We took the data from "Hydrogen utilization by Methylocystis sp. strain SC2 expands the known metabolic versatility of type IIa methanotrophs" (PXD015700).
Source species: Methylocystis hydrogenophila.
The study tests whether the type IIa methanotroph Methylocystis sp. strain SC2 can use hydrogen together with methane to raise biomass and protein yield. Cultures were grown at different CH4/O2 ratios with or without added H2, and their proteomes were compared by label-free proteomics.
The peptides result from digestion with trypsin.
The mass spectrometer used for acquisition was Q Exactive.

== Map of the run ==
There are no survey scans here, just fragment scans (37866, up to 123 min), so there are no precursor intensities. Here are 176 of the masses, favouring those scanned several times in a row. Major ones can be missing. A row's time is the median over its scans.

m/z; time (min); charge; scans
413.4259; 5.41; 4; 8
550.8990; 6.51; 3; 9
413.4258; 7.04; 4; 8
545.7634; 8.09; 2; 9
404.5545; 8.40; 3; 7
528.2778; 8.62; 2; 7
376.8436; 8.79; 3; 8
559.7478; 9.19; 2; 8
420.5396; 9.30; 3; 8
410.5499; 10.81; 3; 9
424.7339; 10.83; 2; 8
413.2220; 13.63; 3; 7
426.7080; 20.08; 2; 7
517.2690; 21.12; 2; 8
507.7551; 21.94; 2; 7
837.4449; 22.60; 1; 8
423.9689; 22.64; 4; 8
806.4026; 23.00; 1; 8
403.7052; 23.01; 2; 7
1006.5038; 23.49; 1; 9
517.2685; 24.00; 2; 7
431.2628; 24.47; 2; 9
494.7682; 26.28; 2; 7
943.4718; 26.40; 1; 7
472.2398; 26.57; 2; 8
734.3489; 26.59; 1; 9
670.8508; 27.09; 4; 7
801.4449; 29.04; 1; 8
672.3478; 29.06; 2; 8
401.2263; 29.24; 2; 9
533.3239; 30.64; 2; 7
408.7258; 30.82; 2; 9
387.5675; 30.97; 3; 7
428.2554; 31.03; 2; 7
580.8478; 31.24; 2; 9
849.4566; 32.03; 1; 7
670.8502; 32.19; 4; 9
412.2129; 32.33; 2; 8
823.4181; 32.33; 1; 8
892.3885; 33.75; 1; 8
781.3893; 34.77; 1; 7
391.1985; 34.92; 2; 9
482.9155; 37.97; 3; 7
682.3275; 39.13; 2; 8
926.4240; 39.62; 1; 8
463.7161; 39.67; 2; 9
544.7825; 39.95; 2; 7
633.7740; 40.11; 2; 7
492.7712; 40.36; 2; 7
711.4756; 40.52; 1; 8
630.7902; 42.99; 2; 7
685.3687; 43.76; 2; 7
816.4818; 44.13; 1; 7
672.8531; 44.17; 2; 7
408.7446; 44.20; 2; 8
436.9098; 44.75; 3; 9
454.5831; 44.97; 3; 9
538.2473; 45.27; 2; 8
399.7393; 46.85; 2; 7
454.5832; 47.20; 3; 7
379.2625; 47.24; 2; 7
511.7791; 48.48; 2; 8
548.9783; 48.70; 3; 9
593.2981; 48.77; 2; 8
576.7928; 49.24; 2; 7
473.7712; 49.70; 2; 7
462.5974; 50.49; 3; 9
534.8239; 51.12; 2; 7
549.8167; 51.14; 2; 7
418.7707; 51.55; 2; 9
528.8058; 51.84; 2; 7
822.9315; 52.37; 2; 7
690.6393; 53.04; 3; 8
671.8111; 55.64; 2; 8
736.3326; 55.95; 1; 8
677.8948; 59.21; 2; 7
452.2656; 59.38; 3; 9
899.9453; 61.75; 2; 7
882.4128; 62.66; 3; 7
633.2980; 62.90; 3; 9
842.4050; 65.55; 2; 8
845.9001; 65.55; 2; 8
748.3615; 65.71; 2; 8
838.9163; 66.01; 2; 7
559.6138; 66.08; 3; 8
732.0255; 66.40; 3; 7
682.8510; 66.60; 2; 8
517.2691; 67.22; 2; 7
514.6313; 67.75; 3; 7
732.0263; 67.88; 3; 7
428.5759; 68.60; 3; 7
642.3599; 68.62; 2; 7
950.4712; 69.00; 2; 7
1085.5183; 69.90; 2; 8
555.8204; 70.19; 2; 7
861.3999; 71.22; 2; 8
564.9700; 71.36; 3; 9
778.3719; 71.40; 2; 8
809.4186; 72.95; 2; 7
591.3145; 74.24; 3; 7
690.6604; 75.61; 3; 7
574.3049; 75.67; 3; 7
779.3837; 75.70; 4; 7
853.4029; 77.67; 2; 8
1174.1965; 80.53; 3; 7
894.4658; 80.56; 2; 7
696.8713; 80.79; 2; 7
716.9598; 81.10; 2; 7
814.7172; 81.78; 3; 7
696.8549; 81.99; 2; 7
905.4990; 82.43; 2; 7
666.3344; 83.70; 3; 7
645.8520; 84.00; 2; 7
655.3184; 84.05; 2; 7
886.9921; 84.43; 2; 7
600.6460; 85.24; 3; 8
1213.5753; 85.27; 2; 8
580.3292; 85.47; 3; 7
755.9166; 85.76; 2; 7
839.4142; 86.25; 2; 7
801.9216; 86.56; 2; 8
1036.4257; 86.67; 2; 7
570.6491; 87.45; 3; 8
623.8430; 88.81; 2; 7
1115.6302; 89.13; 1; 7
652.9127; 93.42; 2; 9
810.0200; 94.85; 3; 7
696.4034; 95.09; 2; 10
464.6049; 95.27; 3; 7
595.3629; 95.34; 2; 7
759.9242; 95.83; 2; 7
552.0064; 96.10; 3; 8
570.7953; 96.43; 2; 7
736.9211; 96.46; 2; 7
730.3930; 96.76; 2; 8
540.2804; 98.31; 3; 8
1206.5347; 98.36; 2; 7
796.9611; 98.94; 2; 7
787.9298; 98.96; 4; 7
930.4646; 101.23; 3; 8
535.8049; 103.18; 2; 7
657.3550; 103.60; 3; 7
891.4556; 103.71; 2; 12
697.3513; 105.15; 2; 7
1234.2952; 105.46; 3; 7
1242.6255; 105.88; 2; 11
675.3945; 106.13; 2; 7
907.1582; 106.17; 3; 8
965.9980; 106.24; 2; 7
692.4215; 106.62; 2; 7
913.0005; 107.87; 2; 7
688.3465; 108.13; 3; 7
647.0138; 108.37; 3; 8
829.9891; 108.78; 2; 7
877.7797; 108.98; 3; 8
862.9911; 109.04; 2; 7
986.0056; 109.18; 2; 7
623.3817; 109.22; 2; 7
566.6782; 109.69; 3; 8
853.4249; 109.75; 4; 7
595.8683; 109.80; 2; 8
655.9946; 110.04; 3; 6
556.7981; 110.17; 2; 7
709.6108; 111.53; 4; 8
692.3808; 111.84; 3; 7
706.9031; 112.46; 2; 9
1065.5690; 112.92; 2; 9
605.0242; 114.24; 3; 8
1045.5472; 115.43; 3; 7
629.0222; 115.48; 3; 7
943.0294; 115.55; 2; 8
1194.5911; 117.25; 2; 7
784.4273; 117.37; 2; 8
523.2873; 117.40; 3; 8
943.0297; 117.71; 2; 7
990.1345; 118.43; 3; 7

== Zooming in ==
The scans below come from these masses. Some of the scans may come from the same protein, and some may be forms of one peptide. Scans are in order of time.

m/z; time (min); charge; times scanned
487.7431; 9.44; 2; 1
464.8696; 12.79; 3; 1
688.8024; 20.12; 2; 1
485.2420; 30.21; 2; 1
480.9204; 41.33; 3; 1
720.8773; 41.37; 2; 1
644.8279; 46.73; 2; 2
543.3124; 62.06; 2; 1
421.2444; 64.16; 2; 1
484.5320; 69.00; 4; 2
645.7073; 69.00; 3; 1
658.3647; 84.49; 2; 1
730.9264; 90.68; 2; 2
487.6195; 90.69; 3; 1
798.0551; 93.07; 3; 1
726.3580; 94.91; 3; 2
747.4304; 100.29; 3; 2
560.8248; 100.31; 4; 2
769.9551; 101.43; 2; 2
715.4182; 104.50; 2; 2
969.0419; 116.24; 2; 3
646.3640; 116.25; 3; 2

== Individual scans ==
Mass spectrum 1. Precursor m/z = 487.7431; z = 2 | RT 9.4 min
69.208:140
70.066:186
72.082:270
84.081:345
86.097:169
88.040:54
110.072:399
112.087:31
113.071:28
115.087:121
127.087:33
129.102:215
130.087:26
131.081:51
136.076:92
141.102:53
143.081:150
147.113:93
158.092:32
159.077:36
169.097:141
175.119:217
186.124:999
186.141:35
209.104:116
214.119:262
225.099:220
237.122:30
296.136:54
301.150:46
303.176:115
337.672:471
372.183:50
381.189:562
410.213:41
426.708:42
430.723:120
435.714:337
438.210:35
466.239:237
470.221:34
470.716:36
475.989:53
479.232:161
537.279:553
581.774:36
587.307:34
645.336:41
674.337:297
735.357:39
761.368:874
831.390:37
Marked peaks: 72.082 (immonium V) | 110.072 (immonium H) | 112.087 (immonium R-NH3) | 136.076 (immonium Y) | 158.092 (y1-NH3) | 175.119 (y1) | 186.124 (a2) | 209.104 (internal HA) | 214.119 (b2) | 225.099 (internal SH) | 296.136 (internal SHA) | 301.150 (b3) | 303.176 (y3) | 337.672 (y6^2+) | 372.183 (y7-H2O^2+) | 381.189 (y7^2+) | 410.213 (a4) | 430.723 (y8^2+) | 438.210 (b4) | 466.239 (y4) | 479.232 (p-NH3^2+) | 537.279 (y5) | 674.337 (y6) | 761.368 (y7)
Potential peptides:
#1 NVSHAYGAR	0.99
Source protein: ATP-binding cassette domain-containing protein (EHO51_09040, A0A3G8M4I3, Methylocystis rosea)

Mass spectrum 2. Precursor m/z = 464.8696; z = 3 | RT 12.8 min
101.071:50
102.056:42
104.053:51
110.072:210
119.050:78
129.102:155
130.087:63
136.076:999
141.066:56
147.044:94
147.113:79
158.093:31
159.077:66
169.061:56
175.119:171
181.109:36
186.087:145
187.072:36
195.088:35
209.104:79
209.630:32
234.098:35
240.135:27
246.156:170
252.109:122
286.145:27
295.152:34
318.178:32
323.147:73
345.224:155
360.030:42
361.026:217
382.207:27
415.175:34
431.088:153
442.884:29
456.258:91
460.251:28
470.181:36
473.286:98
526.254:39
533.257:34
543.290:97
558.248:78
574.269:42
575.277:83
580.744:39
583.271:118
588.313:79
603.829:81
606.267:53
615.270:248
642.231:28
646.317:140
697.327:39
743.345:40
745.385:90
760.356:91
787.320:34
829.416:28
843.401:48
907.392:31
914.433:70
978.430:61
Marked peaks: 101.071 (immonium Q) | 104.053 (immonium M) | 110.072 (immonium H) | 136.076 (immonium Y) | 158.093 (y1-NH3) | 175.119 (y1) | 181.109 (internal HA-CO) | 195.088 (internal GH) | 209.104 (internal HA) | 246.156 (y2) | 252.109 (internal GGH) | 286.145 (y5-NH3^2+) | 323.147 (internal GGHA) | 345.224 (y3) | 415.175 (b4) | 456.258 (y4-NH3) | 473.286 (y4) | 558.248 (y10^2+) | 583.271 (y12-CH4SO^2+) | 588.313 (y5) | 606.267 (y12-H2O^2+) | 615.270 (y12^2+) | 760.356 (y7) | 843.401 (y8-CH4SO) | 907.392 (y8) | 914.433 (y9-CH4SO) | 978.430 (y9)
Potential peptides:
#1 YGGHAM[Oxidation]GDDQVAR	0.99
Source protein: Acetylglutamate kinase (argB, A0A3G8M0Z5, Methylocystis rosea)

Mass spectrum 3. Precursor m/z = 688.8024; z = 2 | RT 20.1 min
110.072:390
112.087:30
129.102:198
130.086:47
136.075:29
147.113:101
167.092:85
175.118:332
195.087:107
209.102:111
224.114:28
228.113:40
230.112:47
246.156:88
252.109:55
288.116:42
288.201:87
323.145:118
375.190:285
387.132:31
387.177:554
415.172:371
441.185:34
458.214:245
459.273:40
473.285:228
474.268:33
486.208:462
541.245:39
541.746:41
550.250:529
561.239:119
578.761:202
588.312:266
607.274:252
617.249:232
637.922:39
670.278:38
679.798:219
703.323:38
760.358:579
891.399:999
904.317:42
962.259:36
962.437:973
Against scan 2, this peptide measures about 16.00 Da lighter. The peaks in common include that scan's b4, y1, y2, y4, y5 and y7. Moved by the same mass, divided by the ion's charge: scan 2's y8 to 891.399, y9 to 962.437, y10^2+ to 550.250, y12^2+ to 607.274.
Marked peaks: 110.072 (immonium H) | 112.087 (immonium R-NH3) | 136.075 (immonium Y) | 167.092 (internal GH-CO) | 175.118 (y1) | 195.087 (internal GH) | 209.102 (internal HA) | 246.156 (y2) | 252.109 (internal GGH) | 323.145 (internal GGHA) | 387.177 (a4) | 415.172 (b4) | 458.214 (a5) | 473.285 (y4) | 486.208 (b5) | 541.245 (y10-H2O^2+) | 541.746 (y10-H2O^2+ isotope) | 550.250 (y10^2+) | 578.761 (y11^2+) | 588.312 (y5) | 607.274 (y12^2+) | 617.249 (b6) | 679.798 (p-H2O^2+) | 760.358 (y7) | 891.399 (y8) | 904.317 (b9) | 962.437 (y9)
Potential peptides:
#1 YGGHAMGDDQVAR	0.99
Source protein: Acetylglutamate kinase (argB, A0A3G8M0Z5, Methylocystis rosea)

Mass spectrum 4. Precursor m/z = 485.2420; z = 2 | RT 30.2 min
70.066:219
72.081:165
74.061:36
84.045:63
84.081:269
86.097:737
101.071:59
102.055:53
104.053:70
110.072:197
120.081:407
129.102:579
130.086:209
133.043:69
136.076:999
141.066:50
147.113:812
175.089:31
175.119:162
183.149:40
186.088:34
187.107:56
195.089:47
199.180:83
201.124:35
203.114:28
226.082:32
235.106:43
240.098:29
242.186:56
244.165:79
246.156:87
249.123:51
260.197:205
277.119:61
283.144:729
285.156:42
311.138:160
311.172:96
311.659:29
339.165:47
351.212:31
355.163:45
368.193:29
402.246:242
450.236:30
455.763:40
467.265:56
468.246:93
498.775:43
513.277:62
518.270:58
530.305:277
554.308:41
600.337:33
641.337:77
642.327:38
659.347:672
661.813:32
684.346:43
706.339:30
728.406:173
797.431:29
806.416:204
Marked peaks: 72.081 (immonium V) | 84.045 (immonium E-H2O) | 101.071 (immonium Q) | 102.055 (immonium E) | 120.081 (immonium F) | 136.076 (immonium Y) | 175.119 (y1) | 186.088 (internal QG) | 246.156 (y2) | 249.123 (internal FE-CO) | 277.119 (internal FE) | 283.144 (a2) | 285.156 (internal QGV) | 311.138 (b2) | 402.246 (y4) | 513.277 (y5-NH3) | 530.305 (y5) | 641.337 (y6-H2O) | 642.327 (y6-NH3) | 659.347 (y6) | 806.416 (y7)
Potential peptides:
#1 YFEQGVAR	0.99
Source protein: PQQ-dependent catabolism-associated CXXCW motif protein (EHO51_13090, A0A3G8M914, Methylocystis rosea)

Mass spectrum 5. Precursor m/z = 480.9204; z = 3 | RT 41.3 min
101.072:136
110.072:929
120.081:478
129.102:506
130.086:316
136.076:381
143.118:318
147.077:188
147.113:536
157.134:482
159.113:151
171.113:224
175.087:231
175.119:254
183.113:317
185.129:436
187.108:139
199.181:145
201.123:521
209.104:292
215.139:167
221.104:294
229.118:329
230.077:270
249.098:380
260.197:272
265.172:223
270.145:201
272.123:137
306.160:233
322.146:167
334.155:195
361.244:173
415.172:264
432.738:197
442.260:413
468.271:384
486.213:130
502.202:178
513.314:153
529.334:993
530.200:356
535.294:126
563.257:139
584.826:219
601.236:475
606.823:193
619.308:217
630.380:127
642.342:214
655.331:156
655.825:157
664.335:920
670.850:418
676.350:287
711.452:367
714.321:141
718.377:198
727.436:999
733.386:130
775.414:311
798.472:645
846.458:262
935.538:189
Marked peaks: 110.072 (immonium H) | 129.102 (y1-H2O) | 130.086 (y1-NH3) | 136.076 (immonium Y) | 147.113 (y1) | 201.123 (a2) | 209.104 (internal HA) | 215.139 (internal TL) | 229.118 (b2) | 230.077 (internal DN) | 260.197 (y2) | 265.172 (y5^2+) | 270.145 (internal APT) | 322.146 (b5^2+) | 361.244 (y3) | 415.172 (internal NYH) | 468.271 (y9^2+) | 486.213 (internal NYHA) | 529.334 (y5) | 530.200 (internal DNYH) | 606.823 (y11^2+) | 630.380 (y6) | 655.331 (y12-H2O^2+) | 655.825 (y12-NH3^2+) | 664.335 (y12^2+) | 714.321 (b6) | 727.436 (y7) | 798.472 (y8) | 935.538 (y9)
Potential peptides:
#1 LDNYHAPTPATLK	0.99
Source protein: PQQ-dependent catabolism-associated CXXCW motif protein (EHO51_13090, A0A3G8M914, Methylocystis rosea)

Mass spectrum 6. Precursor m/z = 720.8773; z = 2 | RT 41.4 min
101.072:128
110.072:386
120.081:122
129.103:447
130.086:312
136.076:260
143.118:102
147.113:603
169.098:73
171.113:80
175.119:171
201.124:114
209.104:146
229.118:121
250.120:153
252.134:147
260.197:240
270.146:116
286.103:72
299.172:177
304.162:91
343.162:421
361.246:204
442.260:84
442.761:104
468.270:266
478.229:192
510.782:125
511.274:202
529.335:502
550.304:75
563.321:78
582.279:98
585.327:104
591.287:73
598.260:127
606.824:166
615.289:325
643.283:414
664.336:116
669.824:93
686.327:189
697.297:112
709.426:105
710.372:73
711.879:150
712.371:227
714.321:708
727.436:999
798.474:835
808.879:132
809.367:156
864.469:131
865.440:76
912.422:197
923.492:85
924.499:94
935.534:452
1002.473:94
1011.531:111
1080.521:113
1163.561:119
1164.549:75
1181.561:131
The same neutral mass as scan 5, in a different charge state and at about the same time. Shared peaks include that scan's y3, y5, y7, y8, y9, y9^2+, y11^2+ and y12^2+.
Marked peaks: 110.072 (immonium H) | 129.103 (y1-H2O) | 130.086 (y1-NH3) | 136.076 (immonium Y) | 147.113 (y1) | 169.098 (internal AP) | 201.124 (a2) | 209.104 (internal HA) | 229.118 (b2) | 252.134 (internal APT-H2O) | 260.197 (y2) | 270.146 (internal APT) | 343.162 (b3) | 361.246 (y3) | 468.270 (y9^2+) | 529.335 (y5) | 582.279 (b11-H2O^2+) | 591.287 (b11^2+) | 606.824 (y11^2+) | 615.289 (a5) | 643.283 (b5) | 664.336 (y12^2+) | 686.327 (a6) | 697.297 (b6-NH3) | 709.426 (y7-H2O) | 711.879 (p-H2O^2+) | 712.371 (p-NH3^2+) | 714.321 (b6) | 727.436 (y7) | 798.474 (y8) | 912.422 (b8) | 935.534 (y9) | 1080.521 (b10) | 1181.561 (b11)
Potential peptides:
#1 LDNYHAPTPATLK	0.99
Source protein: PQQ-dependent catabolism-associated CXXCW motif protein (EHO51_13090, A0A3G8M914, Methylocystis rosea)

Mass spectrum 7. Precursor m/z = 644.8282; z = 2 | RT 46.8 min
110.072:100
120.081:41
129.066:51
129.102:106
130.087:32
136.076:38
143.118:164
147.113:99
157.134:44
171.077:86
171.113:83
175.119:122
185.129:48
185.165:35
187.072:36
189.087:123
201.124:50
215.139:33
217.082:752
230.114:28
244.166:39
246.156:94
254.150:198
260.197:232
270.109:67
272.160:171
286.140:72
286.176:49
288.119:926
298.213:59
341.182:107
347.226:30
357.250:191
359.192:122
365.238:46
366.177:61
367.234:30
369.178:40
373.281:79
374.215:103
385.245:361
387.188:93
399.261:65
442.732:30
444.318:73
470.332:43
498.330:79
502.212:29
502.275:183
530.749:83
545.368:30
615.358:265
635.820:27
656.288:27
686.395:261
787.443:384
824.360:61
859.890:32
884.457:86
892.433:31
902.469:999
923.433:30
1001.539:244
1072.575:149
Marked peaks: 143.118 (internal AV-CO) | 157.134 (internal AL-CO) | 171.113 (internal AV) | 175.119 (y1) | 185.129 (internal AL) | 187.072 (internal DA) | 189.087 (a2) | 217.082 (b2) | 246.156 (y2) | 270.109 (b3-H2O) | 286.140 (internal DAV) | 286.176 (internal TAL) | 288.119 (b3) | 359.192 (a4) | 369.178 (b4-H2O) | 374.215 (y3) | 387.188 (b4) | 442.732 (y8-H2O^2+) | 502.212 (b5) | 502.275 (y4) | 615.358 (y5) | 635.820 (p-H2O^2+) | 656.288 (b7-H2O) | 686.395 (y6) | 787.443 (y7) | 884.457 (y8-H2O) | 902.469 (y8) | 1001.539 (y9) | 1072.575 (y10)
Potential peptides:
#1 TDAVDTALQQAR	0.99
Source protein: Acetylglutamate kinase (argB, A0A3G8M0Z5, Methylocystis rosea)

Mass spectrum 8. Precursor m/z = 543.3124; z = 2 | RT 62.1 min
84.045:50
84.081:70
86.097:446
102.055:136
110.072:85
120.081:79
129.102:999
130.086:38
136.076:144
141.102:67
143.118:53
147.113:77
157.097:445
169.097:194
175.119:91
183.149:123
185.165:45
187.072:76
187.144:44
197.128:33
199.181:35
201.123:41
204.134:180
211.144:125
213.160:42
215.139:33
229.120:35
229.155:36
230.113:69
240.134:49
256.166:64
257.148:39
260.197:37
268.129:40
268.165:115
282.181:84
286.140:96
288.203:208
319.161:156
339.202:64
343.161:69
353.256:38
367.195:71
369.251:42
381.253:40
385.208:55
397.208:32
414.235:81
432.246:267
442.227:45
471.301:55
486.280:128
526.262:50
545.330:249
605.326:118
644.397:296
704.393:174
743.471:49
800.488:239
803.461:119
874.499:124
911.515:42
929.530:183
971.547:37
Marked peaks: 84.045 (immonium E-H2O) | 84.081 (immonium K-NH3) | 86.097 (immonium L/I) | 102.055 (immonium E) | 129.102 (a2) | 130.086 (y1-NH3) | 147.113 (y1) | 157.097 (b2) | 185.165 (internal VI-CO) | 187.072 (internal EG) | 201.123 (internal VE-CO) | 204.134 (y2) | 213.160 (internal VI) | 229.120 (internal VE) | 256.166 (internal GVV) | 268.129 (b3-H2O) | 286.140 (b3) | 319.161 (y3) | 343.161 (b4) | 369.251 (internal GVVI) | 385.208 (internal VEGV) | 414.235 (y4-H2O) | 432.246 (y4) | 442.227 (b5) | 545.330 (y5) | 644.397 (y6) | 743.471 (y7) | 800.488 (y8) | 911.515 (y9-H2O) | 929.530 (y9)
Potential peptides:
#1 GVEGVVILDGK	0.99
Source protein: Acetylglutamate kinase (argB, A0A3G8M0Z5, Methylocystis rosea)
Looks chimeric with: LPAVVTTDLR, 2+, precursor 542.82. Ions: 175.119 (y1) | 211.144 (b2) | 282.181 (b3) | 288.203 (y2) | 381.253 (b4) | 605.326 (y5) | 704.393 (y6) | 803.461 (y7) | 874.499 (y8) | 971.547 (y9)

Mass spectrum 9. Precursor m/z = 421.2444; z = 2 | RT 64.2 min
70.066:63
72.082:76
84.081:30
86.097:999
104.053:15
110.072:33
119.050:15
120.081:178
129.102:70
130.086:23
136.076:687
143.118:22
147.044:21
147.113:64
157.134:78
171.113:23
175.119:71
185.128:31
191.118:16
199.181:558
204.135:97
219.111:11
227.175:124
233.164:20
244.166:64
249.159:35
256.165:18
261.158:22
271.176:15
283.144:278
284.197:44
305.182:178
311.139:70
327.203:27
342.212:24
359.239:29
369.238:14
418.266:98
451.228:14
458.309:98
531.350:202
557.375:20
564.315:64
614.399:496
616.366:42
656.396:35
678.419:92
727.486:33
Marked peaks: 84.081 (immonium K-NH3) | 86.097 (immonium L/I) | 120.081 (immonium F) | 129.102 (y1-H2O) | 130.086 (y1-NH3) | 136.076 (immonium Y) | 147.113 (y1) | 199.181 (internal LL-CO) | 204.135 (y2) | 227.175 (internal LL) | 233.164 (internal FL-CO) | 261.158 (internal FL) | 283.144 (a2) | 305.182 (y3) | 311.139 (b2) | 418.266 (y4) | 531.350 (y5) | 678.419 (y6)
Potential peptides:
#1 YFLLTGK	0.99
Source protein: Heme chaperone HemW (F7D13_14255, A0ABX6EKS1, Methylocystis rosea)

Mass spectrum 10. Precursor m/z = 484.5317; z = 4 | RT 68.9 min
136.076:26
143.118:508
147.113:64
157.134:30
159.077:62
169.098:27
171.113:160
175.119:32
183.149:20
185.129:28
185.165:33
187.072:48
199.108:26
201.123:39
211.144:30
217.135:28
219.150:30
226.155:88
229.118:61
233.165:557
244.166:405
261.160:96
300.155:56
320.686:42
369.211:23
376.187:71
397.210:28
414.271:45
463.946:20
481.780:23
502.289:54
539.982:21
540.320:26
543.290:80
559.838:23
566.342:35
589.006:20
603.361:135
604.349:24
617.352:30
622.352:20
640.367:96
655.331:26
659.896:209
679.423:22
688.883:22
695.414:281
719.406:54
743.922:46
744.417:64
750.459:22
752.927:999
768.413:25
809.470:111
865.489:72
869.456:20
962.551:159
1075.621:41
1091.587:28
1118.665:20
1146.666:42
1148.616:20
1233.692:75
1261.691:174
Marked peaks: 143.118 (a2) | 147.113 (y1) | 157.134 (internal AL-CO) | 159.077 (internal DA-CO) | 171.113 (b2) | 183.149 (internal LP-CO) | 185.129 (internal AL) | 187.072 (internal DA) | 201.123 (internal LS) | 211.144 (internal LP) | 226.155 (y2-H2O) | 229.118 (internal ID) | 233.165 (internal FI-CO) | 244.166 (y2) | 261.160 (internal FI) | 300.155 (internal IDA) | 320.686 (y6^2+) | 376.187 (internal FID) | 397.210 (internal PEGL) | 414.271 (y4) | 463.946 (y13^3+) | 502.289 (y14^3+) | 539.982 (y15^3+) | 540.320 (y15^3+ isotope) | 559.838 (y10^2+) | 589.006 (y16^3+) | 622.352 (y6-H2O) | 640.367 (y6) | 659.896 (y12^2+) | 695.414 (y13^2+) | 743.922 (y14-H2O^2+) | 744.417 (y14-NH3^2+) | 752.927 (y14^2+) | 809.470 (y15^2+) | 1118.665 (y10)
Potential peptides:
#1 AVFIDALSRPPKPEGLPK	0.99
Source protein: PQQ-dependent catabolism-associated CXXCW motif protein (EHO51_13090, A0A3G8M914, Methylocystis rosea)

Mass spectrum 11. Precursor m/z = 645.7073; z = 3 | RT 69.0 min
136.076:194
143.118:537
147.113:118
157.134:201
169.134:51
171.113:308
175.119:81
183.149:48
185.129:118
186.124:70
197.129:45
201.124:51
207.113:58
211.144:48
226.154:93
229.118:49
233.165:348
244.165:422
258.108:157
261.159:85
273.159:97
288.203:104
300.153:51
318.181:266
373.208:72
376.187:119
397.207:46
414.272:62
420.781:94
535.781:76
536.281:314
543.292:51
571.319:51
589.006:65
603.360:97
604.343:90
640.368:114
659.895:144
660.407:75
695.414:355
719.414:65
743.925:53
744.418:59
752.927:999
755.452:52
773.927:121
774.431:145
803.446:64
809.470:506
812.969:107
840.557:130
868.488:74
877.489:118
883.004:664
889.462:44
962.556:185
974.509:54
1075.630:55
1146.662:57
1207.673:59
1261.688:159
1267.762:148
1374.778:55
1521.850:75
The same neutral mass as scan 10, at another charge and at about the same time. Shared peaks include scan 10's y2, y4, y6, y12^2+, y13^2+, y14^2+, y15^2+ and y16^3+.
Marked peaks: 143.118 (a2) | 147.113 (y1) | 157.134 (internal AL-CO) | 171.113 (b2) | 183.149 (internal LP-CO) | 185.129 (internal AL) | 201.124 (internal LS) | 211.144 (internal LP) | 226.154 (y2-H2O) | 229.118 (internal ID) | 233.165 (internal FI-CO) | 244.165 (y2) | 261.159 (internal FI) | 300.153 (internal IDA) | 318.181 (b3) | 376.187 (internal FID) | 397.207 (internal PEGL) | 414.272 (y4) | 589.006 (y16^3+) | 603.360 (y11^2+) | 640.368 (y6) | 659.895 (y12^2+) | 695.414 (y13^2+) | 743.925 (y14-H2O^2+) | 744.418 (y14-NH3^2+) | 752.927 (y14^2+) | 809.470 (y15^2+) | 883.004 (y16^2+) | 1374.778 (b13-H2O) | 1521.850 (b14)
Potential peptides:
#1 AVFIDALSRPPKPEGLPK	0.99
Source protein: PQQ-dependent catabolism-associated CXXCW motif protein (EHO51_13090, A0A3G8M914, Methylocystis rosea)

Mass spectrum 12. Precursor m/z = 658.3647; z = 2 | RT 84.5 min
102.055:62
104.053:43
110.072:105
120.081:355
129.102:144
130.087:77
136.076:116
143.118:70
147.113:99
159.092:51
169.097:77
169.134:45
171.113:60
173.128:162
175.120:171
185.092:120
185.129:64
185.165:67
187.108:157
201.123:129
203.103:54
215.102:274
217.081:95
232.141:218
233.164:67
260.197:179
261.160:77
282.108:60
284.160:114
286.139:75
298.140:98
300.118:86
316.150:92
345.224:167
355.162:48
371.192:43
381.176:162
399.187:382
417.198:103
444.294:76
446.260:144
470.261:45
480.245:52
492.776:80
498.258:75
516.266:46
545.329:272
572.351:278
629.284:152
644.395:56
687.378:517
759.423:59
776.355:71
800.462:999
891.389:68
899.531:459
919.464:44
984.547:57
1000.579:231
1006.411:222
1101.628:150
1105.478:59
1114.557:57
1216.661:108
Marked peaks: 143.118 (internal LG-CO) | 171.113 (internal LG) | 173.128 (internal TV-CO) | 175.120 (y1) | 185.092 (internal TT-H2O) | 187.108 (a2) | 201.123 (internal TV) | 203.103 (internal TT) | 215.102 (b2) | 217.081 (internal DT) | 232.141 (y2) | 298.140 (b3-H2O) | 316.150 (b3) | 345.224 (y3) | 399.187 (b4-H2O) | 417.198 (b4) | 444.294 (y4) | 498.258 (b5-H2O) | 516.266 (b5) | 572.351 (y5) | 687.378 (y6) | 800.462 (y7) | 899.531 (y8) | 1000.579 (y9) | 1101.628 (y10) | 1216.661 (y11)
Potential peptides:
#1 VDTTVLDQVLGR	0.99
Source protein: Acetylglutamate kinase (argB, A0A3G8M0Z5, Methylocystis rosea)

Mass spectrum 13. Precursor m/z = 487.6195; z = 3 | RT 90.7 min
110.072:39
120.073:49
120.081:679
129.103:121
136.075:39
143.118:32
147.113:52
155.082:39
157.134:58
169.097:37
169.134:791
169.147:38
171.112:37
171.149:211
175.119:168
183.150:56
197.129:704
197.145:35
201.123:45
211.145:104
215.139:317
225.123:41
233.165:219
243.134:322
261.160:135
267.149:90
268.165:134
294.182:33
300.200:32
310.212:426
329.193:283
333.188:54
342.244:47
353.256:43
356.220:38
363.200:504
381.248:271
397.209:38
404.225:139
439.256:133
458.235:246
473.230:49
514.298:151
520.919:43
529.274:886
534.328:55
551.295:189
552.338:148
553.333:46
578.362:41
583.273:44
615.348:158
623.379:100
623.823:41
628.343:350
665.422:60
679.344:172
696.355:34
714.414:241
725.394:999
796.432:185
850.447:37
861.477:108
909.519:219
Marked peaks: 143.118 (internal VA-CO) | 155.082 (internal GP) | 169.097 (internal AP) | 169.134 (internal PV-CO) | 171.112 (internal VA) | 175.119 (y1) | 183.150 (internal IP-CO) | 197.129 (internal PV) | 211.145 (internal IP) | 215.139 (a2) | 225.123 (b2-H2O) | 243.134 (b2) | 268.165 (internal APV) | 310.212 (internal IPV) | 329.193 (y3) | 356.220 (b3) | 363.200 (y7^2+) | 381.248 (internal PVLA) | 397.209 (internal PVAE) | 458.235 (y4) | 529.274 (y5) | 534.328 (b5-H2O) | 552.338 (b5) | 628.343 (y6) | 665.422 (b6) | 725.394 (y7) | 796.432 (y8) | 909.519 (y9)
Potential peptides:
#1 ELIPVLAPVAEGPR	0.99
Source protein: Acetylglutamate kinase (argB, A0A3G8M0Z5, Methylocystis rosea)

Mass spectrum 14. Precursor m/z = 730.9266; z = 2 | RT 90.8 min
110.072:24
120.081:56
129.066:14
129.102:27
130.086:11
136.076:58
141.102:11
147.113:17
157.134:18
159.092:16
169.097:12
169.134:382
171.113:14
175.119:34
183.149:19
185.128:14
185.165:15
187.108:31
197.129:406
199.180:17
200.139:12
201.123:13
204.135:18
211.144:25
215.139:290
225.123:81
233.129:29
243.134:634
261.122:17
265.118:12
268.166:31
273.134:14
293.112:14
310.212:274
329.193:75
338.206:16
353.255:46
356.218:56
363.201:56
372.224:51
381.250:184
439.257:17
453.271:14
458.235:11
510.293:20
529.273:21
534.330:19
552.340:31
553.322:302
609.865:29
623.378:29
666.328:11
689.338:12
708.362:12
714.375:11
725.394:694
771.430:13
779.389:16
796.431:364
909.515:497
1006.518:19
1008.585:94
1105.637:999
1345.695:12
The same neutral mass as scan 13, in a different charge state and at about the same time. Recurring here: scan 13's y1, y3, y4, y5, y7, y7^2+, y8 and y9.
Marked peaks: 141.102 (internal AP-CO) | 157.134 (internal LA-CO) | 169.097 (internal AP) | 169.134 (internal PV-CO) | 171.113 (internal VA) | 175.119 (y1) | 183.149 (internal IP-CO) | 185.128 (internal LA) | 197.129 (internal PV) | 211.144 (internal IP) | 215.139 (a2) | 225.123 (b2-H2O) | 243.134 (b2) | 268.166 (internal APV) | 310.212 (internal IPV) | 329.193 (y3) | 338.206 (b3-H2O) | 356.218 (b3) | 363.201 (y7^2+) | 381.250 (internal PVLA) | 453.271 (b4) | 458.235 (y4) | 529.273 (y5) | 534.330 (b5-H2O) | 552.340 (b5) | 553.322 (y11^2+) | 609.865 (y12^2+) | 708.362 (y7-NH3) | 725.394 (y7) | 796.431 (y8) | 909.515 (y9) | 1008.585 (y10) | 1105.637 (y11)
Potential peptides:
#1 ELIPVLAPVAEGPR	0.99
Source protein: Acetylglutamate kinase (argB, A0A3G8M0Z5, Methylocystis rosea)

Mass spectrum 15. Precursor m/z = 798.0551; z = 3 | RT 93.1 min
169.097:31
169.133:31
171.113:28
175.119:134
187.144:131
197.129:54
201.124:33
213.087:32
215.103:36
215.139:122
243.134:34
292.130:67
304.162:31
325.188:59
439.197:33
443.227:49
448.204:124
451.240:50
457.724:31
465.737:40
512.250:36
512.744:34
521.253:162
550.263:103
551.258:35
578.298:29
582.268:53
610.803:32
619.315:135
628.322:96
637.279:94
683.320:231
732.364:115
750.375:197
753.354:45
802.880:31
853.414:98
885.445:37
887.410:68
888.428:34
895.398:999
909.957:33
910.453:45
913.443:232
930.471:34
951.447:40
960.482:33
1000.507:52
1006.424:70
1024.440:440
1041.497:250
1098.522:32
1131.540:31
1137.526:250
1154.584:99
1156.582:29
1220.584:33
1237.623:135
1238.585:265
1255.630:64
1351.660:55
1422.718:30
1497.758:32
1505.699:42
Marked peaks: 175.119 (y1) | 187.144 (internal LT-CO) | 197.129 (internal LT-H2O) | 201.124 (internal SL) | 213.087 (internal PD) | 215.139 (internal LT) | 243.134 (internal IE) | 292.130 (internal YQ) | 304.162 (y2) | 439.197 (y7-H2O^2+) | 448.204 (y7^2+) | 512.250 (b9-H2O^2+) | 512.744 (b9-NH3^2+) | 521.253 (b9^2+) | 550.263 (b5) | 582.268 (y4) | 619.315 (b11-H2O^2+) | 628.322 (b11^2+) | 683.320 (y5) | 732.364 (b7-H2O) | 750.375 (b7) | 885.445 (a8) | 895.398 (y7) | 913.443 (b8) | 1006.424 (y8-H2O) | 1024.440 (y8) | 1041.497 (b9) | 1137.526 (y9) | 1154.584 (b10) | 1237.623 (b11-H2O) | 1238.585 (y10) | 1255.630 (b11) | 1351.660 (y11) | 1497.758 (b13)
Potential peptides:
#1 SPEHVSLYQLTIEPDTMFER	0.99
Source protein: Heme chaperone HemW (F7D13_14255, A0ABX6EKS1, Methylocystis rosea)

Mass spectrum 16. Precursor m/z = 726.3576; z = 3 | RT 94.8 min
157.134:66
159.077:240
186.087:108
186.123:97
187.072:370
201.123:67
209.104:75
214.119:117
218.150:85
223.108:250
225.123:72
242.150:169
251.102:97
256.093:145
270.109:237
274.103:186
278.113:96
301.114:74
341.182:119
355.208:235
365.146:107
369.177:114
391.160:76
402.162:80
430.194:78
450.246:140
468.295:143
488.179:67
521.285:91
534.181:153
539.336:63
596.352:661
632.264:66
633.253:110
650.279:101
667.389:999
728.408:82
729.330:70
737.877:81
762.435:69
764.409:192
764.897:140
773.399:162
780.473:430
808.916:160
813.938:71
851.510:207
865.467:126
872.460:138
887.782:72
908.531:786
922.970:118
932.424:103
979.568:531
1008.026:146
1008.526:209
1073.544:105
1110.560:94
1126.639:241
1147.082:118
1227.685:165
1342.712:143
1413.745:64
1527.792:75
Marked peaks: 159.077 (a2) | 186.087 (internal NA) | 186.123 (internal NV-CO) | 187.072 (b2) | 201.123 (y2-NH3) | 209.104 (internal HA) | 214.119 (internal NV) | 218.150 (y2) | 223.108 (internal SY-CO) | 242.150 (internal GAI) | 251.102 (internal SY) | 256.093 (b3-H2O) | 274.103 (b3) | 278.113 (internal YN) | 301.114 (internal NAD) | 355.208 (y3) | 365.146 (internal SYN) | 402.162 (internal NADT) | 468.295 (y4) | 534.181 (b5-NH3) | 539.336 (y5) | 596.352 (y6) | 632.264 (b6-H2O) | 633.253 (b6-NH3) | 650.279 (b6) | 667.389 (y7) | 780.473 (y8) | 813.938 (y17^2+) | 851.510 (y9) | 908.531 (y10) | 979.568 (y11) | 1126.639 (y12) | 1227.685 (y13) | 1342.712 (y14) | 1413.745 (y15) | 1527.792 (y16)
Potential peptides:
#1 GESYNVNADTFAGAIAGALHAK	0.99
Source protein: Acetylglutamate kinase (argB, A0A3G8M0Z5, Methylocystis rosea)

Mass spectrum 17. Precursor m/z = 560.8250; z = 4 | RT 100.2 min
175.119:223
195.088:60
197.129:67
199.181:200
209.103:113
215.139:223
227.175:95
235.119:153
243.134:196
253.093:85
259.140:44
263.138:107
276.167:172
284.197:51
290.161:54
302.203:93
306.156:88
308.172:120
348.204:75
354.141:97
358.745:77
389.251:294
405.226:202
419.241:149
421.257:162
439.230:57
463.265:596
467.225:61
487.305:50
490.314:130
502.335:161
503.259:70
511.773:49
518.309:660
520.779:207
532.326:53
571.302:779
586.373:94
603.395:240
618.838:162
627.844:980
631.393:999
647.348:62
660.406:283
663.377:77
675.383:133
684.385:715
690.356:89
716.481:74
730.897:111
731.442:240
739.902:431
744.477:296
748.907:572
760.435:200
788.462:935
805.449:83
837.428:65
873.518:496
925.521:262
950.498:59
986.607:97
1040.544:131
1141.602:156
Marked peaks: 175.119 (y1) | 195.088 (internal HG) | 197.129 (internal LT-H2O) | 199.181 (internal LI-CO) | 209.103 (internal HA) | 215.139 (internal LT) | 227.175 (internal LI) | 235.119 (internal PH) | 243.134 (internal IE) | 253.093 (internal DH) | 259.140 (y2-NH3) | 276.167 (y2) | 284.197 (internal AVL) | 306.156 (internal PHA) | 308.172 (internal HAV) | 348.204 (b3) | 354.141 (internal TDH) | 389.251 (y3) | 405.226 (internal PHAV) | 419.241 (b4) | 421.257 (internal HAVL) | 463.265 (y9^2+) | 467.225 (internal LTDH) | 490.314 (a5) | 502.335 (y4) | 511.773 (y10-H2O^2+) | 518.309 (b5) | 520.779 (y10^2+) | 571.302 (y11^2+) | 603.395 (a6) | 618.838 (y12-H2O^2+) | 627.844 (y12^2+) | 631.393 (b6) | 660.406 (y6) | 675.383 (y13-H2O^2+) | 684.385 (y13^2+) | 716.481 (a7) | 731.442 (y7) | 739.902 (y14-H2O^2+) | 744.477 (b7) | 748.907 (y14^2+) | 788.462 (y8) | 805.449 (y15^2+) | 873.518 (b8) | 925.521 (y9) | 986.607 (b9) | 1040.544 (y10) | 1141.602 (y11)
Potential peptides:
#1 LPHAVLIELLTDHGAGTLITR	0.99
Source protein: Acetylglutamate kinase (argB, A0A3G8M0Z5, Methylocystis rosea)

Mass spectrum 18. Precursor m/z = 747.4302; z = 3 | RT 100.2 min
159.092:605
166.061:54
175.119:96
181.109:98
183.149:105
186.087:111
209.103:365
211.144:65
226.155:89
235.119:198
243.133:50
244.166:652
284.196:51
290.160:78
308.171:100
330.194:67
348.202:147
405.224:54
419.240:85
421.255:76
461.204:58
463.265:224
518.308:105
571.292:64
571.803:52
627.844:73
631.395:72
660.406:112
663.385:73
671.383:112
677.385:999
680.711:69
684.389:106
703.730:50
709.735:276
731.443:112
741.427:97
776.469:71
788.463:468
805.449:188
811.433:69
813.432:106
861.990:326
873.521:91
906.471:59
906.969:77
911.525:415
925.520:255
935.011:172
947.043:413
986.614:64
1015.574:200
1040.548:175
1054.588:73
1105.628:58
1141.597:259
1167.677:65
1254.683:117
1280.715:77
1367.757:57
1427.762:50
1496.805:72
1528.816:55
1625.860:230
Same neutral mass as scan 17, at another charge and at about the same time. Shared peaks include that scan's y8, y9, y9^2+, y10, y11, y12^2+, y13^2+ and y15^2+.
Marked peaks: 175.119 (y1) | 181.109 (internal HA-CO) | 183.149 (a2) | 186.087 (internal GAG) | 209.103 (internal HA) | 211.144 (b2) | 235.119 (internal PH) | 243.133 (internal IE) | 284.196 (internal AVL) | 308.171 (internal HAV) | 330.194 (b3-H2O) | 348.202 (b3) | 405.224 (internal PHAV) | 419.240 (b4) | 421.255 (internal HAVL) | 463.265 (y9^2+) | 518.308 (b5) | 627.844 (y12^2+) | 631.395 (b6) | 660.406 (y6) | 677.385 (y19^3+) | 684.389 (y13^2+) | 709.735 (y20^3+) | 731.443 (y7) | 741.427 (p-H2O^3+) | 788.463 (y8) | 805.449 (y15^2+) | 861.990 (y16^2+) | 873.521 (b8) | 911.525 (y17^2+) | 925.520 (y9) | 947.043 (y18^2+) | 986.614 (b9) | 1015.574 (y19^2+) | 1040.548 (y10) | 1141.597 (y11) | 1254.683 (y12) | 1367.757 (y13) | 1496.805 (y14)
Potential peptides:
#1 LPHAVLIELLTDHGAGTLITR	0.99
Source protein: Acetylglutamate kinase (argB, A0A3G8M0Z5, Methylocystis rosea)

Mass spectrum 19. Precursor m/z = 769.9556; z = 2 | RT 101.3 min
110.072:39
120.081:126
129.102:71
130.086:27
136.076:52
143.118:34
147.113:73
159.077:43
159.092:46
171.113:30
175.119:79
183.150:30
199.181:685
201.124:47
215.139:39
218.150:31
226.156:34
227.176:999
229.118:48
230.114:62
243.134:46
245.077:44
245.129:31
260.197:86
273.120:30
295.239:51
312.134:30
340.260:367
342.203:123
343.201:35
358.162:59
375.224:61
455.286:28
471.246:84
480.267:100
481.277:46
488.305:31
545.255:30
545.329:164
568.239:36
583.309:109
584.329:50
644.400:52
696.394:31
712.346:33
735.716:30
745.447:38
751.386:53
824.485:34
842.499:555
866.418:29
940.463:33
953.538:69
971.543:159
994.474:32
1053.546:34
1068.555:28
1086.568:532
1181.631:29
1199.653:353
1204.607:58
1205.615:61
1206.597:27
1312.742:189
Marked peaks: 129.102 (y1-H2O) | 130.086 (y1-NH3) | 143.118 (internal GL-CO) | 147.113 (y1) | 171.113 (internal GL) | 199.181 (a2) | 201.124 (internal TV) | 227.176 (b2) | 229.118 (internal LD) | 245.077 (internal DE) | 260.197 (y2) | 340.260 (b3) | 342.203 (internal LLD) | 358.162 (internal LDE) | 375.224 (y3) | 455.286 (internal LLLD) | 471.246 (internal LLDE) | 488.305 (y4) | 545.329 (y5) | 583.309 (internal PTVGLD) | 644.400 (y6) | 745.447 (y7) | 824.485 (y8-H2O) | 842.499 (y8) | 953.538 (y9-H2O) | 971.543 (y9) | 1068.555 (y10-H2O) | 1086.568 (y10) | 1199.653 (y11) | 1312.742 (y12)
Potential peptides:
#1 LLLLDEPTVGLDIK	0.99
Source protein: ATP-binding cassette domain-containing protein (EHO51_09040, A0A3G8M4I3, Methylocystis rosea)

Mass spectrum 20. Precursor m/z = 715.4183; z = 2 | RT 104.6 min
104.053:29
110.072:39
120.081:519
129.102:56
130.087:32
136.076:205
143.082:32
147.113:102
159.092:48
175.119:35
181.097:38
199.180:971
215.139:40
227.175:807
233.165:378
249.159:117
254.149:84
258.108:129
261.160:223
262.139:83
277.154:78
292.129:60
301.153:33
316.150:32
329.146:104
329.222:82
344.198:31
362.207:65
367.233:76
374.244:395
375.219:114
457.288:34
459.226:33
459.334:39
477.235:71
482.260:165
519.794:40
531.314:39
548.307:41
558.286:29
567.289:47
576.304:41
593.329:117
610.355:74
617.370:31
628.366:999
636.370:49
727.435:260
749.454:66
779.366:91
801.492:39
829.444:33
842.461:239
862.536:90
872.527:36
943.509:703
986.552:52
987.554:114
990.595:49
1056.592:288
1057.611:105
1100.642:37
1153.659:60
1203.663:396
Marked peaks: 120.081 (immonium F) | 129.102 (y1-H2O) | 130.087 (y1-NH3) | 147.113 (y1) | 199.180 (a2) | 215.139 (internal LT) | 227.175 (b2) | 233.165 (internal IF-CO) | 254.149 (internal VPG) | 261.160 (internal IF) | 262.139 (y2) | 316.150 (internal TDV) | 344.198 (internal FLT-H2O) | 362.207 (internal FLT) | 367.233 (internal PGVL) | 374.244 (b3) | 477.235 (internal FLTD) | 482.260 (internal PGVLD) | 519.794 (y10-H2O^2+) | 531.314 (y5) | 593.329 (y11-H2O^2+) | 610.355 (y6-H2O) | 628.366 (y6) | 727.435 (y7) | 842.461 (y8) | 943.509 (y9) | 1056.592 (y10) | 1203.663 (y11)
Potential peptides:
#1 LIFLTDVPGVLDK	0.60
#2 LLFLTDVPGVLDK	0.35
Leucine and isoleucine cannot be told apart here.
Source protein: Acetylglutamate kinase (argB, A0A3G8M0Z5, Methylocystis rosea)

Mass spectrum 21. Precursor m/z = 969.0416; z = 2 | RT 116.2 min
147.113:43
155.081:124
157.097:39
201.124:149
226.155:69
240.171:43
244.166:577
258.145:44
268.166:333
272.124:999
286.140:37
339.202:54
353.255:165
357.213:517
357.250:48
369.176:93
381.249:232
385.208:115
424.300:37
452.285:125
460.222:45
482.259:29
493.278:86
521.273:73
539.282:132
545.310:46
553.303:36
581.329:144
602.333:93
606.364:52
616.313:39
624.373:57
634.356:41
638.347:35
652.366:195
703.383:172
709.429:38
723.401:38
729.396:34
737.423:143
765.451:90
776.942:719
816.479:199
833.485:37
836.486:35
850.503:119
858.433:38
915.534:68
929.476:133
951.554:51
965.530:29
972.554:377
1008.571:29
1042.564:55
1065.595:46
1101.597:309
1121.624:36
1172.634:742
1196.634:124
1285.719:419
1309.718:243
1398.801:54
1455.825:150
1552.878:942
Marked peaks: 147.113 (y1) | 155.081 (internal PG) | 157.097 (b2) | 226.155 (y2-H2O) | 244.166 (y2) | 268.166 (internal IPG) | 272.124 (b3) | 286.140 (internal GDI) | 357.213 (a4) | 357.250 (y3) | 381.249 (internal IPGL) | 385.208 (b4) | 452.285 (internal PGLIA) | 482.259 (b5) | 521.273 (b6-H2O) | 539.282 (b6) | 545.310 (y5) | 581.329 (internal PGLIAE) | 602.333 (y6) | 624.373 (a7) | 634.356 (b7-H2O) | 652.366 (b7) | 703.383 (y7) | 765.451 (b8) | 776.942 (y16^2+) | 833.485 (y17^2+) | 836.486 (b9) | 915.534 (y9) | 965.530 (b10) | 972.554 (y10) | 1101.597 (y11) | 1121.624 (b12) | 1172.634 (y12) | 1285.719 (y13) | 1398.801 (y14) | 1455.825 (y15) | 1552.878 (y16)
Potential peptides:
#1 VGDIPGLIAEGVITGGMIPK	0.99
Source protein: Acetylglutamate kinase (argB, A0A3G8M0Z5, Methylocystis rosea)

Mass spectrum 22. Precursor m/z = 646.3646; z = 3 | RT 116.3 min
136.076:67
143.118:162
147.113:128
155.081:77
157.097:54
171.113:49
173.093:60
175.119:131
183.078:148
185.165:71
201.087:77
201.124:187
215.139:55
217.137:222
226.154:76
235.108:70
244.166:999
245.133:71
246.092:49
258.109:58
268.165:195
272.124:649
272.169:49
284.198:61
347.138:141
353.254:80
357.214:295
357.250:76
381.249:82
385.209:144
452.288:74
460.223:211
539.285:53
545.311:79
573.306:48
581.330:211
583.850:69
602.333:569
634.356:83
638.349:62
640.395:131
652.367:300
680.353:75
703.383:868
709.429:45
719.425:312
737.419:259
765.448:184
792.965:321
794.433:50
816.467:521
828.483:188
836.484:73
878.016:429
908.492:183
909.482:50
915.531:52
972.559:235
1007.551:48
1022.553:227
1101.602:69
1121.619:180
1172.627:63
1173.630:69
The same neutral mass as scan 21, at another charge and at about the same time. The peaks in common include scan 21's y3, y5, y6, y7, y9, y10, y11 and y12.
Marked peaks: 143.118 (internal GL-CO) | 147.113 (y1) | 155.081 (internal PG) | 157.097 (b2) | 171.113 (internal GL) | 173.093 (internal AE-CO) | 183.078 (internal AE-H2O) | 201.087 (internal AE) | 215.139 (internal IT) | 217.137 (internal MI-CO) | 226.154 (y2-H2O) | 244.166 (y2) | 245.133 (internal MI) | 246.092 (internal GGM) | 258.109 (internal AEG) | 268.165 (internal IPG) | 272.124 (b3) | 284.198 (internal GLI) | 347.138 (internal TGGM) | 357.214 (a4) | 357.250 (y3) | 381.249 (internal IPGL) | 385.209 (b4) | 452.288 (internal PGLIA) | 539.285 (b6) | 545.311 (y5) | 581.330 (internal PGLIAE) | 602.333 (y6) | 634.356 (b7-H2O) | 652.367 (b7) | 703.383 (y7) | 765.448 (b8) | 816.467 (y8) | 836.484 (b9) | 915.531 (y9) | 972.559 (y10) | 1022.553 (b11) | 1101.602 (y11) | 1121.619 (b12) | 1172.627 (y12) | 1173.630 (y12 isotope)
Potential peptides:
#1 VGDIPGLIAEGVITGGMIPK	0.99
Source protein: Acetylglutamate kinase (argB, A0A3G8M0Z5, Methylocystis rosea)

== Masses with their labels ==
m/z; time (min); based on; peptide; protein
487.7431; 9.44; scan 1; NVSHAYGAR; ATP-binding cassette domain-containing protein (A0A3G8M4I3)
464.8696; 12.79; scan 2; YGGHAM[Oxidation]GDDQVAR; argB
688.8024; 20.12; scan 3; YGGHAMGDDQVAR; argB
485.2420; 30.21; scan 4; YFEQGVAR; PQQ-dependent catabolism-associated CXXCW motif protein (A0A3G8M914)
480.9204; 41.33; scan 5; LDNYHAPTPATLK; PQQ-dependent catabolism-associated CXXCW motif protein (A0A3G8M914)
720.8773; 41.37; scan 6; LDNYHAPTPATLK; PQQ-dependent catabolism-associated CXXCW motif protein (A0A3G8M914)
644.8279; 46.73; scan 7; TDAVDTALQQAR; argB
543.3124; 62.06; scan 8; GVEGVVILDGK; argB
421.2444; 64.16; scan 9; YFLLTGK; Heme chaperone HemW (A0ABX6EKS1)
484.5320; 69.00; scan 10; AVFIDALSRPPKPEGLPK; PQQ-dependent catabolism-associated CXXCW motif protein (A0A3G8M914)
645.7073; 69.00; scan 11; AVFIDALSRPPKPEGLPK; PQQ-dependent catabolism-associated CXXCW motif protein (A0A3G8M914)
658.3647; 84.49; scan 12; VDTTVLDQVLGR; argB
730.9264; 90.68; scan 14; ELIPVLAPVAEGPR; argB
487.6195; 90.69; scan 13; ELIPVLAPVAEGPR; argB
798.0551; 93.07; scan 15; SPEHVSLYQLTIEPDTMFER; Heme chaperone HemW (A0ABX6EKS1)
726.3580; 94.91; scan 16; GESYNVNADTFAGAIAGALHAK; argB
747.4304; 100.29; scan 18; LPHAVLIELLTDHGAGTLITR; argB
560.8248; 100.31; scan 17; LPHAVLIELLTDHGAGTLITR; argB
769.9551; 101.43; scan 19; LLLLDEPTVGLDIK; ATP-binding cassette domain-containing protein (A0A3G8M4I3)
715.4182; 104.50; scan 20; LIFLTDVPGVLDK (I or L uncertain); argB
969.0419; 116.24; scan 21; VGDIPGLIAEGVITGGMIPK; argB
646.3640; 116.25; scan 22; VGDIPGLIAEGVITGGMIPK; argB

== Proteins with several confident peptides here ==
- Scans 1 and 19: 2 peptides of ATP-binding cassette domain-containing protein (EHO51_09040, A0A3G8M4I3, Methylocystis rosea). These scans cover residues 9-17 and 156-169 of its 248 residues.
- Scans 2, 3, 7, 8, 12, 13, 14, 16, 17, 18, 20, 21 and 22: 9 peptides of Acetylglutamate kinase (argB, A0A3G8M0Z5, Methylocystis rosea). These scans cover residues 2-13, 34-46, 156-203, 205-217, 227-246 and 257-288 of its 288 residues.
- Scans 4, 5, 6, 10 and 11: 3 peptides of PQQ-dependent catabolism-associated CXXCW motif protein (EHO51_13090, A0A3G8M914, Methylocystis rosea). These scans cover residues 38-50, 69-86 and 119-126 of its 188 residues.
- Scans 9 and 15: 2 peptides of Heme chaperone HemW (F7D13_14255, A0ABX6EKS1, Methylocystis rosea). These scans cover residues 192-211 and 340-346 of its 389 residues.